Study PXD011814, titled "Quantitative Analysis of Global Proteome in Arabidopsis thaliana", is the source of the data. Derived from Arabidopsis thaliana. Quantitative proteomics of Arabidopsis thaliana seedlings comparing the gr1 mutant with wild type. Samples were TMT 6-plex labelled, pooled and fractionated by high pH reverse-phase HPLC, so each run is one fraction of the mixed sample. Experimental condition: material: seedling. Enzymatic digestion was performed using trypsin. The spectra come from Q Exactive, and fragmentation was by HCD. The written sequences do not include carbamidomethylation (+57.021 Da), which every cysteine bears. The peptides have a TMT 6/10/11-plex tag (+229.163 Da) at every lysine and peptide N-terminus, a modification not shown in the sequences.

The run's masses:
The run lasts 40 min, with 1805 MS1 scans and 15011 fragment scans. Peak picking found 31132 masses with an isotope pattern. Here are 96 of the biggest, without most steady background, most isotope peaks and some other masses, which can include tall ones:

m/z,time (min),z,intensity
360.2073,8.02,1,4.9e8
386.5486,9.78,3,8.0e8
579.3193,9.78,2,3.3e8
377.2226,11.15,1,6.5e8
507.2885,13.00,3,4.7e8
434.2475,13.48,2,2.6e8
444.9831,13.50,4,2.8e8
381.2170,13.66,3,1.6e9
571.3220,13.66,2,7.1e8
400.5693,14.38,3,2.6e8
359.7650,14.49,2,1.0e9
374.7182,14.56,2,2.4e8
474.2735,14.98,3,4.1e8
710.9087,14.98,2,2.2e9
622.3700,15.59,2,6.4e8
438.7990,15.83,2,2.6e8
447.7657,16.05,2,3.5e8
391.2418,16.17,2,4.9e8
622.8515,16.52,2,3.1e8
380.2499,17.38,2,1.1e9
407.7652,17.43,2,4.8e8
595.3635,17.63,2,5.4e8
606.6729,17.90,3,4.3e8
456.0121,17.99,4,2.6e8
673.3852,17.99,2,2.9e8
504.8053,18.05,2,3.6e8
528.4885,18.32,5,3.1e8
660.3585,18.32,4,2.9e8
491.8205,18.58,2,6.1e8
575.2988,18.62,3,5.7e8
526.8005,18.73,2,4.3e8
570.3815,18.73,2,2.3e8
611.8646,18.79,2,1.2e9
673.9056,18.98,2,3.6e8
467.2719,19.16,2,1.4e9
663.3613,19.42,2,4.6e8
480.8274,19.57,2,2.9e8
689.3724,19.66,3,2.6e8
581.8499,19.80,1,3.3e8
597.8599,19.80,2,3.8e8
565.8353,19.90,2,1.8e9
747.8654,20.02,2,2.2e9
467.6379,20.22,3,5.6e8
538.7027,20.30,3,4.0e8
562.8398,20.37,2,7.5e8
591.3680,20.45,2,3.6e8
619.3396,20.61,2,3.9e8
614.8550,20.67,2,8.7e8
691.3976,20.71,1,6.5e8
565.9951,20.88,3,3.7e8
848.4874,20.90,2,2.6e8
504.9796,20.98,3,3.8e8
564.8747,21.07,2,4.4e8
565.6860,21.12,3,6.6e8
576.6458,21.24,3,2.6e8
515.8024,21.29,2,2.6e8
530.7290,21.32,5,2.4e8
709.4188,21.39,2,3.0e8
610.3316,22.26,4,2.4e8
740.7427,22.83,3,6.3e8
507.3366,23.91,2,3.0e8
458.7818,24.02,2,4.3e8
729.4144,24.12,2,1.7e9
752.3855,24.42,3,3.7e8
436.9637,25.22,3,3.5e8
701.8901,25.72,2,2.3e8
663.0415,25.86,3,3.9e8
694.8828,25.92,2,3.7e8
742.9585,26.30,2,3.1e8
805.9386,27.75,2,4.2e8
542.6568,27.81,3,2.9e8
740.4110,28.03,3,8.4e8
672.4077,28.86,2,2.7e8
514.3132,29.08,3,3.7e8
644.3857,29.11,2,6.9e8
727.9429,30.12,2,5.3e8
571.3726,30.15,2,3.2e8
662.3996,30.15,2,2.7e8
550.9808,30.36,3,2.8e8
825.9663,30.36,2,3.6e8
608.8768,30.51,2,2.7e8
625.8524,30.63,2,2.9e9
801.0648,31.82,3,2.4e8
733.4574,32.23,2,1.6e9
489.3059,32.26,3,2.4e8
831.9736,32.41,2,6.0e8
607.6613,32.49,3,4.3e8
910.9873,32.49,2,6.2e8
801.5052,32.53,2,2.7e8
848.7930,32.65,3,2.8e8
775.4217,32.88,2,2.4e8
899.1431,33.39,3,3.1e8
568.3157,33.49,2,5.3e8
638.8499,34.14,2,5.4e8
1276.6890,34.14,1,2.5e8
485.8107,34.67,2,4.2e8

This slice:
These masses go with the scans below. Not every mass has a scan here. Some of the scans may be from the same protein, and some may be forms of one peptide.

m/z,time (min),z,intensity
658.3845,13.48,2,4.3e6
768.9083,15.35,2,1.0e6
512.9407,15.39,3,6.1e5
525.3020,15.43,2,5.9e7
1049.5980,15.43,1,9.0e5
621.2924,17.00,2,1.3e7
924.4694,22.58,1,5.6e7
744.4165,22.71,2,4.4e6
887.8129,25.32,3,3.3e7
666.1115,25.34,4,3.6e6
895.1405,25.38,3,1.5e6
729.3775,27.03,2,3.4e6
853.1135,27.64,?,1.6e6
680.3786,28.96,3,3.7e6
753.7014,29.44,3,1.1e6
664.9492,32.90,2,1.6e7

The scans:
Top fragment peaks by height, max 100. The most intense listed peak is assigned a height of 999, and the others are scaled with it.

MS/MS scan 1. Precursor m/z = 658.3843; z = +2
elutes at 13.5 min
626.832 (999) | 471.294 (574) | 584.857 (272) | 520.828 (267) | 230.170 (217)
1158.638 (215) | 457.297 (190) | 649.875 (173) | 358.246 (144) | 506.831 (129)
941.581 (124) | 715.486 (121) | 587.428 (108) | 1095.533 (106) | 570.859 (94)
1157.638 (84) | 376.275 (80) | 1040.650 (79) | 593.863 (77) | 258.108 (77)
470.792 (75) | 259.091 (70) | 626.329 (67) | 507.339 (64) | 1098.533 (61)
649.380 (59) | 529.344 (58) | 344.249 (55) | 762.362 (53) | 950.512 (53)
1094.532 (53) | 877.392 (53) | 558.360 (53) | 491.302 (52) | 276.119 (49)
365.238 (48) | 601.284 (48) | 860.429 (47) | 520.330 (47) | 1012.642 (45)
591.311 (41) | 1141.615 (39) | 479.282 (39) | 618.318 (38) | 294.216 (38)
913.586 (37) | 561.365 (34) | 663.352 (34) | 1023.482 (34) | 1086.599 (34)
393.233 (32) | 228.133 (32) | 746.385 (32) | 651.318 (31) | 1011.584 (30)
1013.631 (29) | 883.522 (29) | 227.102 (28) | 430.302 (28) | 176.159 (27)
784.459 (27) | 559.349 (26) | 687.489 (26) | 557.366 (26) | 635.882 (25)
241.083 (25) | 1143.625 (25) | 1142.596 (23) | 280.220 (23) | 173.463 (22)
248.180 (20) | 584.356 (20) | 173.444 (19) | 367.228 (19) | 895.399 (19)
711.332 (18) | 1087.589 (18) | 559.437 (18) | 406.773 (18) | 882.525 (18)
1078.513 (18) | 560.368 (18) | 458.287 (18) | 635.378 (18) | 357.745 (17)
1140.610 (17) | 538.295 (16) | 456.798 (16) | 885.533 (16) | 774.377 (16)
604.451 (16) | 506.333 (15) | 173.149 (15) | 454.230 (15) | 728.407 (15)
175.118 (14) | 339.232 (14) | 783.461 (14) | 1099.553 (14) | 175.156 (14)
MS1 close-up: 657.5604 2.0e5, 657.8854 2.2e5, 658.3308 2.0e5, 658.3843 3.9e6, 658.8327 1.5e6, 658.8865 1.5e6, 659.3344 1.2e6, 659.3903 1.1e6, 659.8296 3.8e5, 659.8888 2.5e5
Possible identities: {"KQPEVQE": "strong"}
Peak labels: 230.170 is cleaved tag, 258.108 is y(2)-H2O, 259.091 is y(2)-NH3, 276.119 is y(2), 454.230 is int(QPEV), 471.294 is b(4)^2, 520.828 is b(5)^2, 559.437 is a(1), 584.857 is b(6)^2, 587.428 is b(1), 601.284 is y(5), 649.380 is precursor-H2O^2, 649.875 is precursor-NH3^2, 687.489 is a(2), 711.332 is y(6)-H2O, 715.486 is b(2), 913.586 is a(4), 941.581 is b(4), 1040.650 is b(5)

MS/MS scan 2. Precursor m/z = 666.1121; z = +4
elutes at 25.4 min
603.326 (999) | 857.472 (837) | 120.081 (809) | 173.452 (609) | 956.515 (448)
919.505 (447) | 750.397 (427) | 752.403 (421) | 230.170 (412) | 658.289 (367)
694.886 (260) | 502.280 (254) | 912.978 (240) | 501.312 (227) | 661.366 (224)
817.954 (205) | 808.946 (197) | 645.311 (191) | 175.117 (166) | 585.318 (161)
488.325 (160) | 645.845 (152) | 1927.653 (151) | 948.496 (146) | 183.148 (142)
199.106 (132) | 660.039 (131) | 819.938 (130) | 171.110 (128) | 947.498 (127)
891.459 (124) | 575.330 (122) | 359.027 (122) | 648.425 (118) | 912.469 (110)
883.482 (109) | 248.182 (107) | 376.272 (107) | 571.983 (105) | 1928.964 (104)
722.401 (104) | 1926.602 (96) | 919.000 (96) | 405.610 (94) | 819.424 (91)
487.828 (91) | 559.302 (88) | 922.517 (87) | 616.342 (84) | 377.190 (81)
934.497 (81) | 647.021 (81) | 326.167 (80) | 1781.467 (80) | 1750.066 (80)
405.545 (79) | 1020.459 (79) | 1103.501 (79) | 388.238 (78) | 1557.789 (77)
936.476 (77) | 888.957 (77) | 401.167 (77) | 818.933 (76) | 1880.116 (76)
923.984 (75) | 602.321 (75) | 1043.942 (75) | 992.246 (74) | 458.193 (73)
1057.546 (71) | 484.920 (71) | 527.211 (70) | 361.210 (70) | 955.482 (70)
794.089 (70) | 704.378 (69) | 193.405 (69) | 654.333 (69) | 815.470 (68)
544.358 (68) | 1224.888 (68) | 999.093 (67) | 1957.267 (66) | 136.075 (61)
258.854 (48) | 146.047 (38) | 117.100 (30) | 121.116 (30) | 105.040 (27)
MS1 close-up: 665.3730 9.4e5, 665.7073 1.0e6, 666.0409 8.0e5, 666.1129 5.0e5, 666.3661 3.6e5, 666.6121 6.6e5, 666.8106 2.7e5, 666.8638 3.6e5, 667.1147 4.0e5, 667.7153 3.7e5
Possible identities: {"ASNTFPTPLDVSNKDDVAVGR": "very strong"}
Peak labels: 120.081 is Imm-F, 171.110 is int(VA), 175.117 is y(1), 199.106 is int(PT), 230.170 is cleaved tag, 326.167 is int(PLD), 388.238 is b(2), 401.167 is int(DDVA), 501.312 is y(5), 502.280 is b(3), 571.983 is y(14)^3, 575.330 is a(4), 585.318 is b(4)-H2O, 603.326 is b(4), 616.342 is y(6), 694.886 is y(11)^2, 722.401 is a(5), 750.397 is b(5), 752.403 is y(12)^2, 808.946 is y(13)^2, 857.472 is y(14)^2, 947.498 is y(16)-H2O^2, 948.496 is b(7), 956.515 is y(16)^2

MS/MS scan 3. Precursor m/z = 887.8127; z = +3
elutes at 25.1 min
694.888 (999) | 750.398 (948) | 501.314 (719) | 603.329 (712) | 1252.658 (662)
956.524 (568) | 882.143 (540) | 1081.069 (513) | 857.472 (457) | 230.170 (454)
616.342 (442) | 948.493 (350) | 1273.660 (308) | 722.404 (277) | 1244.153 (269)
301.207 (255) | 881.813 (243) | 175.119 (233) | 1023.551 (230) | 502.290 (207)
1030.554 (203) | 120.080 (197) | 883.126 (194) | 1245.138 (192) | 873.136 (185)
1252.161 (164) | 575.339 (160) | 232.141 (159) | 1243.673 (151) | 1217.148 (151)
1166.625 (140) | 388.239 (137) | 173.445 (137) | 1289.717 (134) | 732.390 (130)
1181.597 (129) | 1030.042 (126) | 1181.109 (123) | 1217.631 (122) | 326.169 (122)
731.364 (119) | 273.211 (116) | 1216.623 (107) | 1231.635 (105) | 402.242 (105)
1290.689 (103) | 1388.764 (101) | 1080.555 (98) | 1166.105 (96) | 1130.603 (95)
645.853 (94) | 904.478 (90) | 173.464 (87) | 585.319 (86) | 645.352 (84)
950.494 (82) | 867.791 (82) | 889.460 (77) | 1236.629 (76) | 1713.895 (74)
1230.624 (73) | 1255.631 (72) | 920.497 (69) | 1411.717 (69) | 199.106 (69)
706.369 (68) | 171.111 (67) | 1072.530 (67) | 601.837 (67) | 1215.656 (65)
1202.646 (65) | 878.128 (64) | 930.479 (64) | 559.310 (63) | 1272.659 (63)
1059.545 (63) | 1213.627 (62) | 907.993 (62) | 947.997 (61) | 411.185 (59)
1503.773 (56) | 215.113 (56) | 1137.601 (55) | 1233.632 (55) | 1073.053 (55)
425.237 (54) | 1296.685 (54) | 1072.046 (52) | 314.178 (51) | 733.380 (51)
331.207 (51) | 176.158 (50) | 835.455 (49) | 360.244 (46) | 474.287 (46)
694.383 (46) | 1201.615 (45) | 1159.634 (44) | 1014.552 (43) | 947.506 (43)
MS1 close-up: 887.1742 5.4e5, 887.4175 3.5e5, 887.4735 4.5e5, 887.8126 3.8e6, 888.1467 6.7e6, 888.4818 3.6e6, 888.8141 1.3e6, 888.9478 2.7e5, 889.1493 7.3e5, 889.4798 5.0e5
The same neutral mass as scan 2, at another charge and at about the same time. The peaks in common include scan 2's b(5), b(7), y(1), y(5), y(6), y(11)^2, y(14)^2 and y(16)^2.
Possible identities: {"ASNTFPTPLDVSNKDDVAVGR": "very strong"}
Peak labels: 120.080 is Imm-F, 171.111 is int(VA), 175.119 is y(1), 199.106 is int(PT), 215.113 is y(2)-NH3, 230.170 is cleaved tag, 232.141 is y(2), 273.211 is a(1), 301.207 is b(1), 314.178 is y(3)-NH3, 326.169 is int(PLD), 331.207 is y(3), 360.244 is a(2), 388.239 is b(2), 402.242 is y(4), 425.237 is int(PLDV), 474.287 is a(3), 501.314 is y(5), 502.290 is b(3), 585.319 is b(4)-H2O, 601.837 is y(9)^2, 603.329 is b(4), 616.342 is y(6), 645.352 is y(10)^2, 645.853 is y(10)^2 isotope, 694.888 is y(11)^2, 722.404 is a(5), 731.364 is y(7), 732.390 is b(5)-H2O, 733.380 is b(5)-NH3, 750.398 is b(5), 857.472 is y(14)^2, 881.813 is precursor-H2O^3, 882.143 is precursor-NH3^3, 907.993 is y(15)^2, 920.497 is a(7), 930.479 is b(7)-H2O, 947.506 is y(16)-H2O^2, 947.997 is y(16)-NH3^2, 948.493 is b(7), 956.524 is y(16)^2, 1014.552 is b(15)-H2O^2, 1023.551 is b(15)^2, 1030.042 is y(17)^2, 1072.046 is b(16)-H2O^2, 1072.530 is b(16)-NH3^2, 1081.069 is b(16)^2, 1130.603 is b(17)^2, 1137.601 is y(19)^2, 1166.105 is b(18)^2, 1181.109 is y(20)^2, 1202.646 is y(9), 1215.656 is b(19)^2, 1244.153 is b(20)^2, 1255.631 is b(10)-H2O, 1272.659 is y(10)-NH3, 1273.660 is b(10), 1289.717 is y(10), 1388.764 is y(11), 1503.773 is y(12)

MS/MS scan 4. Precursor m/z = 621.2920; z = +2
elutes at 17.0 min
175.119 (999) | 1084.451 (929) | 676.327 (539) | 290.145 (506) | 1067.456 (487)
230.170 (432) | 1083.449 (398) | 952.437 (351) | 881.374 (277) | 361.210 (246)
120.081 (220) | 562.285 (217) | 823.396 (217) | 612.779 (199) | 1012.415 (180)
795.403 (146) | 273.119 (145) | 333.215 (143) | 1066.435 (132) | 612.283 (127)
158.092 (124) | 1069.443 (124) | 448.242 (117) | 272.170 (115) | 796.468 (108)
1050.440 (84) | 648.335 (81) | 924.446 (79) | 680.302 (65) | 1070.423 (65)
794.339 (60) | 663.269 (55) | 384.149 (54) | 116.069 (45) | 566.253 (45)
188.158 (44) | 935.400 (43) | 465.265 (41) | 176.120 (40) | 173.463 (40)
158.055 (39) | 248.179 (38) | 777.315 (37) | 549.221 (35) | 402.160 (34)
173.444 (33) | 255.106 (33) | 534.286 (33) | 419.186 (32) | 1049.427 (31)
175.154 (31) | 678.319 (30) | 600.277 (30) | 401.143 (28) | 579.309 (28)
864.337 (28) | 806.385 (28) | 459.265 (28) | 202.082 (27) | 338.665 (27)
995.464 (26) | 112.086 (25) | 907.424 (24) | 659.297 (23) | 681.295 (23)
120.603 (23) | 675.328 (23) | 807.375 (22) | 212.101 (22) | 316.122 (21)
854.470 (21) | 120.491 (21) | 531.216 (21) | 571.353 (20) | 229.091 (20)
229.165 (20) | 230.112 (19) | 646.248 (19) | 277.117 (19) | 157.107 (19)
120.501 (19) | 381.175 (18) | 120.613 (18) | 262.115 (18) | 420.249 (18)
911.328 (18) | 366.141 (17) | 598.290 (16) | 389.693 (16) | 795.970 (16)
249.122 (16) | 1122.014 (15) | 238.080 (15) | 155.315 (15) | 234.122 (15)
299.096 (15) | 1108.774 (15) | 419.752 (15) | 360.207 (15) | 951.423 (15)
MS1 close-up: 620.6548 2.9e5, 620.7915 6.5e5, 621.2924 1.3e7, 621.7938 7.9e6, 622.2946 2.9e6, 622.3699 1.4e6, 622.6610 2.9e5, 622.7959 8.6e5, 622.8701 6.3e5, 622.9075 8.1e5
Possible identities: {"MSNNFEDR": "very strong"}
Peak labels: 112.086 is Imm-R-NH3, 120.081 is Imm-F, 157.107 is y(1)-H2O, 158.092 is y(1)-NH3, 175.119 is y(1), 176.120 is y(1) isotope, 202.082 is int(SN), 229.091 is int(NN), 230.170 is cleaved tag, 249.122 is int(FE-CO), 273.119 is y(2)-NH3, 277.117 is int(FE), 290.145 is y(2), 316.122 is int(SNN), 333.215 is a(1), 361.210 is b(1), 402.160 is y(3)-NH3, 419.186 is y(3), 420.249 is a(2), 448.242 is b(2), 534.286 is a(3), 562.285 is b(3), 566.253 is y(4), 612.283 is precursor-H2O^2, 612.779 is precursor-NH3^2, 648.335 is a(4), 659.297 is b(4)-NH3, 663.269 is y(5)-NH3, 676.327 is b(4), 680.302 is y(5), 777.315 is y(6)-NH3, 794.339 is y(6), 795.403 is a(5), 823.396 is b(5), 881.374 is y(7), 924.446 is a(6), 952.437 is b(6), 1050.440 is b(7)-NH3, 1067.456 is b(7)

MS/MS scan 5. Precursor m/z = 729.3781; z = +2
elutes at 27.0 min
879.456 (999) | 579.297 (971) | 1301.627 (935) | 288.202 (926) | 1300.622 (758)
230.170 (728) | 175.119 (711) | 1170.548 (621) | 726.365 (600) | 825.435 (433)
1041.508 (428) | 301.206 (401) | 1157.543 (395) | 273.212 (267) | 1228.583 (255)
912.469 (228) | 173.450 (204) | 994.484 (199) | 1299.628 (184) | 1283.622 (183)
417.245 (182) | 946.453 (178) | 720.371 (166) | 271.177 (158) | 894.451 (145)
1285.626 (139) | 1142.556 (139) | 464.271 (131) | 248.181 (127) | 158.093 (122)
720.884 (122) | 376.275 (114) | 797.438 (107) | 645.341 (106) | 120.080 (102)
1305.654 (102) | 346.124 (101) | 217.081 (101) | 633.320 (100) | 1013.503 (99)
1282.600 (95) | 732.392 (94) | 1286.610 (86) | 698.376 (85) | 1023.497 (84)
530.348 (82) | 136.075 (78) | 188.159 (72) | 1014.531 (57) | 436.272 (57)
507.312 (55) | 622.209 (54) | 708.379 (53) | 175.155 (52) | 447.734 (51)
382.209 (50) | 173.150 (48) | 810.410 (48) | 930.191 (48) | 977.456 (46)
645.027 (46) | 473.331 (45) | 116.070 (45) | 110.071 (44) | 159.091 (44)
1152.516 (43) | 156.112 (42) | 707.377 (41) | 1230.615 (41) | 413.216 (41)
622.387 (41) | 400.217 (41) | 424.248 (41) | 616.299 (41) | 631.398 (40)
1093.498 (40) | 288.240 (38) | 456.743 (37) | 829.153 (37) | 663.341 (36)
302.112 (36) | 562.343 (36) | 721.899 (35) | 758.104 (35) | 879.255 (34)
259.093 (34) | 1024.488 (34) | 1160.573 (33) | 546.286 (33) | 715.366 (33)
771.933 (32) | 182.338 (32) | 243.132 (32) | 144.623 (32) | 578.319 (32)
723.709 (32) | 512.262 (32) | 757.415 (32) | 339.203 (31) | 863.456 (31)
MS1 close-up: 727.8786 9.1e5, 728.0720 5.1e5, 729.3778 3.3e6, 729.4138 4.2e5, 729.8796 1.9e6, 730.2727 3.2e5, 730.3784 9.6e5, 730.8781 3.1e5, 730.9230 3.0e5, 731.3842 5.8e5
Possible identities: {"AYDFVSQ(deam)EIR": "very strong"}
Peak labels: 120.080 is Imm-F, 136.075 is Imm-Y, 158.093 is y(1)-NH3, 175.119 is y(1), 217.081 is int(SQ(deam)), 230.170 is cleaved tag, 243.132 is int(EI), 259.093 is int(Q(deam)E), 271.177 is y(2)-NH3, 273.212 is a(1), 288.202 is y(2), 301.206 is b(1), 346.124 is int(SQ(deam)E), 400.217 is y(3)-NH3, 417.245 is y(3), 436.272 is a(2), 464.271 is b(2), 546.286 is y(4), 579.297 is b(3), 616.299 is y(5)-NH3, 633.320 is y(5), 715.366 is y(6)-NH3, 720.371 is precursor-H2O^2, 726.365 is b(4), 732.392 is y(6), 797.438 is a(5), 825.435 is b(5), 879.456 is y(7), 894.451 is b(6)-H2O, 912.469 is b(6), 977.456 is y(8)-NH3, 994.484 is y(8), 1023.497 is b(7)-H2O, 1024.488 is b(7)-NH3, 1041.508 is b(7), 1142.556 is a(8), 1157.543 is y(9), 1170.548 is b(8)

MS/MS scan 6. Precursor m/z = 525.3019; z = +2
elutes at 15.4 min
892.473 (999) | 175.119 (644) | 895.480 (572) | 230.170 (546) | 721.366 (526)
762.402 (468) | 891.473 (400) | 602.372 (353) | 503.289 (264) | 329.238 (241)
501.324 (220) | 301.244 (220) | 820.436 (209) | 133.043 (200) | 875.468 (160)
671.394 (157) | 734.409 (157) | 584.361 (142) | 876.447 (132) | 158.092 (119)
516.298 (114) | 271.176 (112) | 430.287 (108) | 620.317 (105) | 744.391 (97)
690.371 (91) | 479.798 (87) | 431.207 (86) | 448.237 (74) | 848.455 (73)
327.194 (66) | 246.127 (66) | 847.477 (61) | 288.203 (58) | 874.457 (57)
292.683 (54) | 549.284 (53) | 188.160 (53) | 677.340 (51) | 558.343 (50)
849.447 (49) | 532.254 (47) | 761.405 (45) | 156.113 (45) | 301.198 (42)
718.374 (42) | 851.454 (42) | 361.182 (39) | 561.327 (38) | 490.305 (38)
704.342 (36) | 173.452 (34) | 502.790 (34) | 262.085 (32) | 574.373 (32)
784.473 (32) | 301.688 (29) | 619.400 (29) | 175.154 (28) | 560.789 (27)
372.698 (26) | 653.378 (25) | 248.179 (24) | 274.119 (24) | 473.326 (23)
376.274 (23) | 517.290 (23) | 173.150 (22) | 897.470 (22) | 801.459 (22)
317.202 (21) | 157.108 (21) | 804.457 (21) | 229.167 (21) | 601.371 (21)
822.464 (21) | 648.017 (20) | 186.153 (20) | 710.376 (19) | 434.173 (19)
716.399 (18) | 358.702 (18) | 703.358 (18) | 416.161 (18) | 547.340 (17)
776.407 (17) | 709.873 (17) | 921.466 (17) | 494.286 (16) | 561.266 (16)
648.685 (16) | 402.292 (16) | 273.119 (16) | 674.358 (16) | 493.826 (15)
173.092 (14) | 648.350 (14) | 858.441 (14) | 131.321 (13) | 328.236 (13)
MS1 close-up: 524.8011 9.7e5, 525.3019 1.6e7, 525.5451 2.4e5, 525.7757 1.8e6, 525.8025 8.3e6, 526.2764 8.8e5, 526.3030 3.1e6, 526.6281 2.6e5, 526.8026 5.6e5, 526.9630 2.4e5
Possible identities: {"VTATCIR": "very strong"}
Peak labels: 133.043 is Imm-C(cam), 157.108 is y(1)-H2O, 158.092 is y(1)-NH3, 173.092 is int(TA), 175.119 is y(1), 230.170 is cleaved tag, 262.085 is int(TC), 271.176 is y(2)-NH3, 288.203 is y(2), 301.244 is a(1), 329.238 is b(1), 361.182 is y(6)^2, 402.292 is a(2), 430.287 is b(2), 431.207 is y(3)-NH3, 434.173 is int(TATC), 448.237 is y(3), 473.326 is a(3), 501.324 is b(3), 516.298 is precursor-H2O^2, 532.254 is y(4)-NH3, 549.284 is y(4), 574.373 is a(4), 584.361 is b(4)-H2O, 602.372 is b(4), 620.317 is y(5), 703.358 is y(6)-H2O, 704.342 is y(6)-NH3, 721.366 is y(6), 734.409 is a(5), 744.391 is b(5)-H2O, 762.402 is b(5)

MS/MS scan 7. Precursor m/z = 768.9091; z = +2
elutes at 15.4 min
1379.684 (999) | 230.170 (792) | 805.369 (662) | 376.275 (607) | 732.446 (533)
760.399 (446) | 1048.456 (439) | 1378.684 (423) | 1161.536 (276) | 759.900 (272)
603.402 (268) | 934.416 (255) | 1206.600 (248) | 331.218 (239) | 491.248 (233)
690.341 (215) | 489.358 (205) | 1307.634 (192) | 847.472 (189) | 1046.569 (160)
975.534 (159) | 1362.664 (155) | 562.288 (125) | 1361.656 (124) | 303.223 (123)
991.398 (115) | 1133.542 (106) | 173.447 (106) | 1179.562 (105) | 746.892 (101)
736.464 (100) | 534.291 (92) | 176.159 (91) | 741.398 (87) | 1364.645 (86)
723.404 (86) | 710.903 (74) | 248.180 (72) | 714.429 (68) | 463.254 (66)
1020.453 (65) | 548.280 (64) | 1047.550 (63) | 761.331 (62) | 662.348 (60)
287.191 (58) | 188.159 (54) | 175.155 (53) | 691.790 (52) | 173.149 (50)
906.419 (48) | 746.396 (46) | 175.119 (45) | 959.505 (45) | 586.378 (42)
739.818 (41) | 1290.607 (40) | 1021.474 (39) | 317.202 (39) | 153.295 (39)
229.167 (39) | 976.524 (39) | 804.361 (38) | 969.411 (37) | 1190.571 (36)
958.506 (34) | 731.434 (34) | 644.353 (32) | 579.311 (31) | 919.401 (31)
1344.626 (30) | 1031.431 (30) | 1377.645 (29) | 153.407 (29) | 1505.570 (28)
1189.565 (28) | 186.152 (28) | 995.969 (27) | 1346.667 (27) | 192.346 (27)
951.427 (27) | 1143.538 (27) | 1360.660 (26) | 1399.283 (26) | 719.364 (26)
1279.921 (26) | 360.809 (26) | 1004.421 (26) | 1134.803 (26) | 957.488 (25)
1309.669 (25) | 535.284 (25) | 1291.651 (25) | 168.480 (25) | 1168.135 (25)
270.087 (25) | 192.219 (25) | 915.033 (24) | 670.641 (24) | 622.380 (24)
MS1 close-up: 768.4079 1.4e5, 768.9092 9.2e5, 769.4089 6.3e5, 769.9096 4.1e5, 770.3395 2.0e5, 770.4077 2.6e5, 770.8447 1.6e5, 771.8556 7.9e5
Possible identities: {"TCAQDENIK": "very strong"}
Peak labels: 230.170 is cleaved tag, 303.223 is a(1), 331.218 is b(1), 376.275 is y(1), 463.254 is a(2), 489.358 is y(2), 491.248 is b(2), 534.291 is a(3), 562.288 is b(3), 586.378 is y(3)-NH3, 603.402 is y(3), 662.348 is a(4), 690.341 is b(4), 714.429 is y(4)-H2O, 732.446 is y(4), 759.900 is precursor-H2O^2, 760.399 is precursor-NH3^2, 805.369 is b(5), 847.472 is y(5), 906.419 is a(6), 934.416 is b(6), 958.506 is y(6)-NH3, 975.534 is y(6), 1031.431 is b(7)-NH3, 1046.569 is y(7), 1048.456 is b(7), 1133.542 is a(8), 1143.538 is b(8)-H2O, 1161.536 is b(8), 1189.565 is y(8)-NH3, 1190.571 is y(8)-NH3 isotope, 1206.600 is y(8)

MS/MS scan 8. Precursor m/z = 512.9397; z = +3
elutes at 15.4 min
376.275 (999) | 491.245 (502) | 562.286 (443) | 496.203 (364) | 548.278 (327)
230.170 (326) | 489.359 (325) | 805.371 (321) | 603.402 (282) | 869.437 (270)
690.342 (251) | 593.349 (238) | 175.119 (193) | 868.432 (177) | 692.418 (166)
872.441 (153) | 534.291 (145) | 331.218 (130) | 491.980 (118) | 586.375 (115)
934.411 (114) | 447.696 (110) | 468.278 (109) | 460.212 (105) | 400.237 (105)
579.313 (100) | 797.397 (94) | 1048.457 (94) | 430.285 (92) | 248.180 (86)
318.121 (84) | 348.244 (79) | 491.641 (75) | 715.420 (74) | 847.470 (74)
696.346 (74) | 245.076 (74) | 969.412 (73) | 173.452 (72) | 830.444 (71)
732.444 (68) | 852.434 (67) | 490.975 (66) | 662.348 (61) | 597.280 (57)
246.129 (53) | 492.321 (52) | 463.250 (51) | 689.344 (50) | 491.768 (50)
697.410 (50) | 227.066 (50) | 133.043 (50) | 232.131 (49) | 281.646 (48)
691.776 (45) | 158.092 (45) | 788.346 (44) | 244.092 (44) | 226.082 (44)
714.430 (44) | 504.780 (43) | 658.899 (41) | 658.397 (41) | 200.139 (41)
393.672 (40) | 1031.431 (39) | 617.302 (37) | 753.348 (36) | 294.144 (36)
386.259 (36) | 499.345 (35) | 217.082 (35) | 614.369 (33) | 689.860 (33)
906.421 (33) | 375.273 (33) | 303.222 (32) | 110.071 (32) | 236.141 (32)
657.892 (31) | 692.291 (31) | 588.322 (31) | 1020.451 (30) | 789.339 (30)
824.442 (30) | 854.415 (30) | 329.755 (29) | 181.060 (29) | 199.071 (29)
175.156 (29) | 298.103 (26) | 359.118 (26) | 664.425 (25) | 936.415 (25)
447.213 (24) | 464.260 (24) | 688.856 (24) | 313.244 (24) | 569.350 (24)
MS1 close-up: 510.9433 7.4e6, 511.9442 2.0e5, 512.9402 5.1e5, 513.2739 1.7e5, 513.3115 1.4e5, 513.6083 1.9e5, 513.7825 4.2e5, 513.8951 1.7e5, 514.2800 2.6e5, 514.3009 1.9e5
Same neutral mass as scan 7, at another charge and at about the same time. Shared peaks include scan 7's b(5), b(6), b(7), y(1), y(2), y(3), y(4) and y(5).
Possible identities: {"TCAQDENIK": "very strong"}
Peak labels: 133.043 is Imm-C(cam), 217.082 is int(DE-CO), 227.066 is int(DE-H2O), 230.170 is cleaved tag, 244.092 is int(QD), 245.076 is int(DE), 303.222 is a(1), 331.218 is b(1), 359.118 is int(DEN), 376.275 is y(1), 463.250 is a(2), 489.359 is y(2), 491.245 is b(2), 534.291 is a(3), 562.286 is b(3), 586.375 is y(3)-NH3, 603.402 is y(3), 662.348 is a(4), 690.342 is b(4), 714.430 is y(4)-H2O, 715.420 is y(4)-NH3, 732.444 is y(4), 788.346 is b(5)-NH3, 805.371 is b(5), 830.444 is y(5)-NH3, 847.470 is y(5), 906.421 is a(6), 934.411 is b(6), 1031.431 is b(7)-NH3, 1048.457 is b(7)

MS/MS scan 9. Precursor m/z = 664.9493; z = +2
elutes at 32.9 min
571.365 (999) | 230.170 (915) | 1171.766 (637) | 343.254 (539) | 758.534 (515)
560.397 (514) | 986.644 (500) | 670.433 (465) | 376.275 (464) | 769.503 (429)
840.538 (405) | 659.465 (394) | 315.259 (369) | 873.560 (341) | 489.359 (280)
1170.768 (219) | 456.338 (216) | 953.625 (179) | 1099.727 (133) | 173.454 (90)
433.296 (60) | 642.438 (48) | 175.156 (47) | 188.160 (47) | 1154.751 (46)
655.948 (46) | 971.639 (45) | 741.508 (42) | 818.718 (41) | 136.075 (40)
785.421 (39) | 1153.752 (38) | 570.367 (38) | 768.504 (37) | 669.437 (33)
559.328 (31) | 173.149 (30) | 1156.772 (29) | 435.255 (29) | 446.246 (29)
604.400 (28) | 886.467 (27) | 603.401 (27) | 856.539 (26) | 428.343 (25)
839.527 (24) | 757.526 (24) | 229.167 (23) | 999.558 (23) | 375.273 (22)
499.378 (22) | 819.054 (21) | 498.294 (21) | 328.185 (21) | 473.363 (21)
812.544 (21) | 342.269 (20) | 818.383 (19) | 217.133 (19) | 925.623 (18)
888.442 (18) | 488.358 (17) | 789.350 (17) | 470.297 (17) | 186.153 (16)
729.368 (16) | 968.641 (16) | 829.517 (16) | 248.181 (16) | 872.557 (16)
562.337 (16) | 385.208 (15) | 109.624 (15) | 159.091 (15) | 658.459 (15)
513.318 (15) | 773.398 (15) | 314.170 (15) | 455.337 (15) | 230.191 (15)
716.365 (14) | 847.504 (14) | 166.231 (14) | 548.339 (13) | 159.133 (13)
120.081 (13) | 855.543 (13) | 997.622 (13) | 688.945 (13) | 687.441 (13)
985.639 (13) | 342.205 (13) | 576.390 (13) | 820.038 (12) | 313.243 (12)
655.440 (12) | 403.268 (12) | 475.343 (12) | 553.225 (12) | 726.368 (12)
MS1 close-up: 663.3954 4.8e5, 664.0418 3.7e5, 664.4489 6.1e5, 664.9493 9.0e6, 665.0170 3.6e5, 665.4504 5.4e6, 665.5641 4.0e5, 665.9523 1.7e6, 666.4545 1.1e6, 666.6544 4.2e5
Possible identities: {"LLDVVAIK": "moderate", "ILDVVALK": "very weak", "LLDVVALK": "very weak"}
The sequence fits with Ile and with Leu.
Peak labels (best match): 230.170 is cleaved tag, 314.170 is int(DVV), 315.259 is a(1), 328.185 is int(LDV), 343.254 is b(1), 376.275 is y(1), 385.208 is int(DVVA), 428.343 is a(2), 456.338 is b(2), 489.359 is y(2), 560.397 is y(3), 571.365 is b(3), 642.438 is y(4)-NH3, 655.948 is precursor-H2O^2, 659.465 is y(4), 670.433 is b(4), 741.508 is y(5)-NH3, 758.534 is y(5), 769.503 is b(5), 812.544 is a(6), 840.538 is b(6), 855.543 is y(6)-H2O, 856.539 is y(6)-NH3, 873.560 is y(6), 925.623 is a(7), 953.625 is b(7), 968.641 is y(7)-H2O, 986.644 is y(7)

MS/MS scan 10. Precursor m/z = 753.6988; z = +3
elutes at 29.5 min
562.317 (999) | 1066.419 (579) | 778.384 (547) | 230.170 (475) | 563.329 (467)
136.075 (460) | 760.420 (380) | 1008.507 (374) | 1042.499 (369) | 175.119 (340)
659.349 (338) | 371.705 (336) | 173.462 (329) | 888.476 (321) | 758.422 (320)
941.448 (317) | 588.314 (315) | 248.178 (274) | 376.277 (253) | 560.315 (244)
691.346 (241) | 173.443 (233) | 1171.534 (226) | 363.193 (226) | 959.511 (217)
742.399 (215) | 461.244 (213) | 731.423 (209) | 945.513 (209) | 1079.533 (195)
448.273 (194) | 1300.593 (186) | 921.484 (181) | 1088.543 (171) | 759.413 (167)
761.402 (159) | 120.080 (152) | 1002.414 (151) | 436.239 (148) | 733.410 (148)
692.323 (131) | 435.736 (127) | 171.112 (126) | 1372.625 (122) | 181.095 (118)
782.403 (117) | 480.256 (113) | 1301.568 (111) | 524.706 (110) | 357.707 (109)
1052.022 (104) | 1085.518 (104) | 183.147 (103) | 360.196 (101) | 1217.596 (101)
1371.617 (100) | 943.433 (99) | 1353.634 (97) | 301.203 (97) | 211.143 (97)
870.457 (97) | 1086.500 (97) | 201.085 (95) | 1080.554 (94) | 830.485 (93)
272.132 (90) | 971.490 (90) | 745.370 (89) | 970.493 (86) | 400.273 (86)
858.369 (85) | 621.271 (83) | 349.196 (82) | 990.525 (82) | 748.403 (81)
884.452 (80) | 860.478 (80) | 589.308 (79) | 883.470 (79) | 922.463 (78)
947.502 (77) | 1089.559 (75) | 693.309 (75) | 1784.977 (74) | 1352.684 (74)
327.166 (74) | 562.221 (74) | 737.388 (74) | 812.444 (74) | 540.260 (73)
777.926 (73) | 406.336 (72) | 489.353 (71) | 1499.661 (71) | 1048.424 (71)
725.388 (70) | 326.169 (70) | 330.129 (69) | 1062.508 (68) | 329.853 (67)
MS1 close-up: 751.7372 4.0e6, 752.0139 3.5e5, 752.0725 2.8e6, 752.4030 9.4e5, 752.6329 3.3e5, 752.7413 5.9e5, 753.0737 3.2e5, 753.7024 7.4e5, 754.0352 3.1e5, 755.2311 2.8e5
Possible identities: {"AFNPTQAEETYSMVTANR": "very strong"}
Peak labels: 120.080 is Imm-F, 136.075 is Imm-Y, 175.119 is y(1), 230.170 is cleaved tag, 272.132 is y(2)-NH3, 301.203 is b(1), 327.166 is int(PTQ), 330.129 is int(AEE), 360.196 is y(3), 448.273 is b(2), 461.244 is y(4), 560.315 is y(5), 562.317 is b(3), 691.346 is y(6), 742.399 is b(5)-H2O, 760.420 is b(5), 778.384 is y(7), 860.478 is a(6), 870.457 is b(6)-H2O, 888.476 is b(6), 941.448 is y(8), 959.511 is b(7), 1042.499 is y(9), 1088.543 is b(8), 1171.534 is y(10), 1217.596 is b(9), 1300.593 is y(11), 1371.617 is y(12), 1372.625 is y(12) isotope, 1499.661 is y(13)

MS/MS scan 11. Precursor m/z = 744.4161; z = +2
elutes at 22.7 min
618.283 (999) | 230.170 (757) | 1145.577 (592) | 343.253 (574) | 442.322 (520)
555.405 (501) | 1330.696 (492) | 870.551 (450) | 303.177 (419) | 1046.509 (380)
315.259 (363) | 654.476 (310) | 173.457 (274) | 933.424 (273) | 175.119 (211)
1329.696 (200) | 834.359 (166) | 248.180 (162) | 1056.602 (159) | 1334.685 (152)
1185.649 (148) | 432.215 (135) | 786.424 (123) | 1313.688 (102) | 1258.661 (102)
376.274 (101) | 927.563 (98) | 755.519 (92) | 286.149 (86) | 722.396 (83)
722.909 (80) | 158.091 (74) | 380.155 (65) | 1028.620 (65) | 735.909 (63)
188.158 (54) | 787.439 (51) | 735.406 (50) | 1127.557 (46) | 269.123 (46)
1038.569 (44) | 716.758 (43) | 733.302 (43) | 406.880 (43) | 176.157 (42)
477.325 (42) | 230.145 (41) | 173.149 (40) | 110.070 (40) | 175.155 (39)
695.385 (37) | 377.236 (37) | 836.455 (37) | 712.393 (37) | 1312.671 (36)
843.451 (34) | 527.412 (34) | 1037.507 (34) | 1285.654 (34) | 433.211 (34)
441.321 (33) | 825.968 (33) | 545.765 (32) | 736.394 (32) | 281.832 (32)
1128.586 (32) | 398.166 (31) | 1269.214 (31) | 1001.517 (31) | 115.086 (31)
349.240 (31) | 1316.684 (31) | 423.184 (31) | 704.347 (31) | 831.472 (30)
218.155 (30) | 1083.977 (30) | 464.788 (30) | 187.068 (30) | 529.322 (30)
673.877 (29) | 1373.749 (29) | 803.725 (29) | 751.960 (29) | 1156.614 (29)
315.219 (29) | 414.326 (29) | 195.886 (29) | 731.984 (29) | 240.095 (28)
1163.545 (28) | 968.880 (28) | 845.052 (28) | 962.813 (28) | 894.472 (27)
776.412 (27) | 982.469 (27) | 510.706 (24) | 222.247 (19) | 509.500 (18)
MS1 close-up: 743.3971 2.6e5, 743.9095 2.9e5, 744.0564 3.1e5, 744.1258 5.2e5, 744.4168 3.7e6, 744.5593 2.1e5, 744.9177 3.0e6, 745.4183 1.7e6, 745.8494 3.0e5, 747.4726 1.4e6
Possible identities: {"IVIVTDGEEQR": "very strong"}
Peak labels: 158.091 is y(1)-NH3, 175.119 is y(1), 230.170 is cleaved tag, 286.149 is y(2)-NH3, 303.177 is y(2), 315.259 is a(1), 343.253 is b(1), 414.326 is a(2), 432.215 is y(3), 442.322 is b(2), 527.412 is a(3), 555.405 is b(3), 618.283 is y(5), 654.476 is b(4), 733.302 is y(6), 735.406 is precursor-H2O^2, 735.909 is precursor-NH3^2, 755.519 is b(5), 834.359 is y(7), 870.551 is b(6), 927.563 is b(7), 933.424 is y(8), 1028.620 is a(8), 1046.509 is y(9), 1056.602 is b(8), 1127.557 is y(10)-H2O, 1145.577 is y(10), 1185.649 is b(9)

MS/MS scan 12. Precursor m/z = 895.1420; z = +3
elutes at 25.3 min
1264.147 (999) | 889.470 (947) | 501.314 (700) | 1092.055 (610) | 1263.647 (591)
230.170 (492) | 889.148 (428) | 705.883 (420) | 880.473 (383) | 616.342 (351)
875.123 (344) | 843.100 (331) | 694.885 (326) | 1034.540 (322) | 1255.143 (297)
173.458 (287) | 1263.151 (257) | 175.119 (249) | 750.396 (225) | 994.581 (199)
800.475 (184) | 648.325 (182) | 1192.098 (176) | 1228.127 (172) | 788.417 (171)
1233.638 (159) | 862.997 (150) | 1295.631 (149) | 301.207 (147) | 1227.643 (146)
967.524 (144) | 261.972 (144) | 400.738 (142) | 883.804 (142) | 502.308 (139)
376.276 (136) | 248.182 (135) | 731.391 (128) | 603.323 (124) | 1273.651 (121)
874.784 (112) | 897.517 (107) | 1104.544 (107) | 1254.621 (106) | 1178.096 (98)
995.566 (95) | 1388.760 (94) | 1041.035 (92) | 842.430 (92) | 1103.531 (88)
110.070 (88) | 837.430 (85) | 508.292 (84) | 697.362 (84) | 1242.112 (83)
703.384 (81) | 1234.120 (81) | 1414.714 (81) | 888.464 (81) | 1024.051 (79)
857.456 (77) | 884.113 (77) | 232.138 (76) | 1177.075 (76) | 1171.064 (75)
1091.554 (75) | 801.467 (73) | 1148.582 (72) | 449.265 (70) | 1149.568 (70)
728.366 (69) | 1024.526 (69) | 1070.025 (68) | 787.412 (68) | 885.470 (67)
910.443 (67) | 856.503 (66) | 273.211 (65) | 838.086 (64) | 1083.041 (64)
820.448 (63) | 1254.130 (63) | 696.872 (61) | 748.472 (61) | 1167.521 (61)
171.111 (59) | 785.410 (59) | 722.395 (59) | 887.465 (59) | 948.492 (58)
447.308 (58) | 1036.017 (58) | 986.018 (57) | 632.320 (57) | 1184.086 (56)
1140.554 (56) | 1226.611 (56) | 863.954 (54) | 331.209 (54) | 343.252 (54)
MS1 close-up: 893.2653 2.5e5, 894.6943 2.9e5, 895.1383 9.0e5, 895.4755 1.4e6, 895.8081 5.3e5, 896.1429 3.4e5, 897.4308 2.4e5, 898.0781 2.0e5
Compared with scan 2, this peptide measures about 21.98 Da heavier. Recurring here: that scan's b(4), b(5), b(7), y(1), y(5), y(6) and y(11)^2. Shifted by that mass, divided by the ion's charge: scan 2's y(16)^2 to 967.524.
Possible identities: {"ASNTFPTPLDVSNKDDVAVGR, carrying a sodium ion in place of a proton (+21.982 Da) at an undetermined site": "strong"}
Peak labels: 175.119 is y(1), 230.170 is cleaved tag, 232.138 is y(2), 273.211 is a(1), 301.207 is b(1), 331.209 is y(3), 501.314 is y(5), 603.323 is b(4), 616.342 is y(6), 694.885 is y(11)^2, 722.395 is a(5), 750.396 is b(5), 889.148 is precursor-H2O^3, 889.470 is precursor-NH3^3, 948.492 is b(7), 967.524 is y(16)^2, 1034.540 is b(15)^2, 1041.035 is y(17)^2, 1083.041 is b(16)-H2O^2, 1091.554 is y(18)^2, 1092.055 is b(16)^2, 1148.582 is y(19)^2, 1192.098 is y(20)^2, 1226.611 is b(19)^2, 1255.143 is b(20)^2, 1295.631 is b(10), 1388.760 is y(11)

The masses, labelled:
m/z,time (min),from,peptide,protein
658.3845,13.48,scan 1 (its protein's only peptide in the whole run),KQPEVQE,At2g27730 (rests on one peptide)
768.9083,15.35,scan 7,TCAQDENIK,TEB
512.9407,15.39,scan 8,TCAQDENIK,TEB
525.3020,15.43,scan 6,VTATCIR,aspartate-semialdehyde dehydrogenase (A0A7G2DQT5)
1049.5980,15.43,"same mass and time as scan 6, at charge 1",VTATCIR,aspartate-semialdehyde dehydrogenase (A0A7G2DQT5)
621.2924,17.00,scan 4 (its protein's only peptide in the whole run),MSNNFEDR,rpoA (rests on one peptide)
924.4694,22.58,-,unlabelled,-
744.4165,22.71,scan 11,IVIVTDGEEQR,aspartate-semialdehyde dehydrogenase (A0A7G2DQT5)
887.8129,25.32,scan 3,ASNTFPTPLDVSNKDDVAVGR,aspartate-semialdehyde dehydrogenase (A0A7G2DQT5)
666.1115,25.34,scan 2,ASNTFPTPLDVSNKDDVAVGR,aspartate-semialdehyde dehydrogenase (A0A7G2DQT5)
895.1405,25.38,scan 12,"ASNTFPTPLDVSNKDDVAVGR and a sodium ion in place of a proton (+21.982 Da), position not fixed by the fragments",aspartate-semialdehyde dehydrogenase (A0A7G2DQT5)
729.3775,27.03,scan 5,AYDFVSQ(deam)EIR,psbD
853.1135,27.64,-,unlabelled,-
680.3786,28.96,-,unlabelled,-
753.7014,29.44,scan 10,AFNPTQAEETYSMVTANR,psbD
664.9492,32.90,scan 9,LLDVVAIK (I or L uncertain),TEB (or a close relative)

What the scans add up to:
- Scans 2, 3, 6, 11 and 12: 3 peptides of aspartate-semialdehyde dehydrogenase (AT9943_LOCUS1275, A0A7G2DQT5). These scans cover residues 200-210, 534-540 and 581-601 of its 639 residues.
- Scans 5 and 10: 2 peptides of Photosystem II D2 protein (psbD, P56761). These scans cover residues 235-252 and 296-305 of its 353 residues.
- Scans 7, 8 and 9: 2 peptides of Protein TEEBE (TEB, O22940). These scans cover residues 120-128 and 181-188 of its 370 residues. 1 of the peptides could also come from a close relative.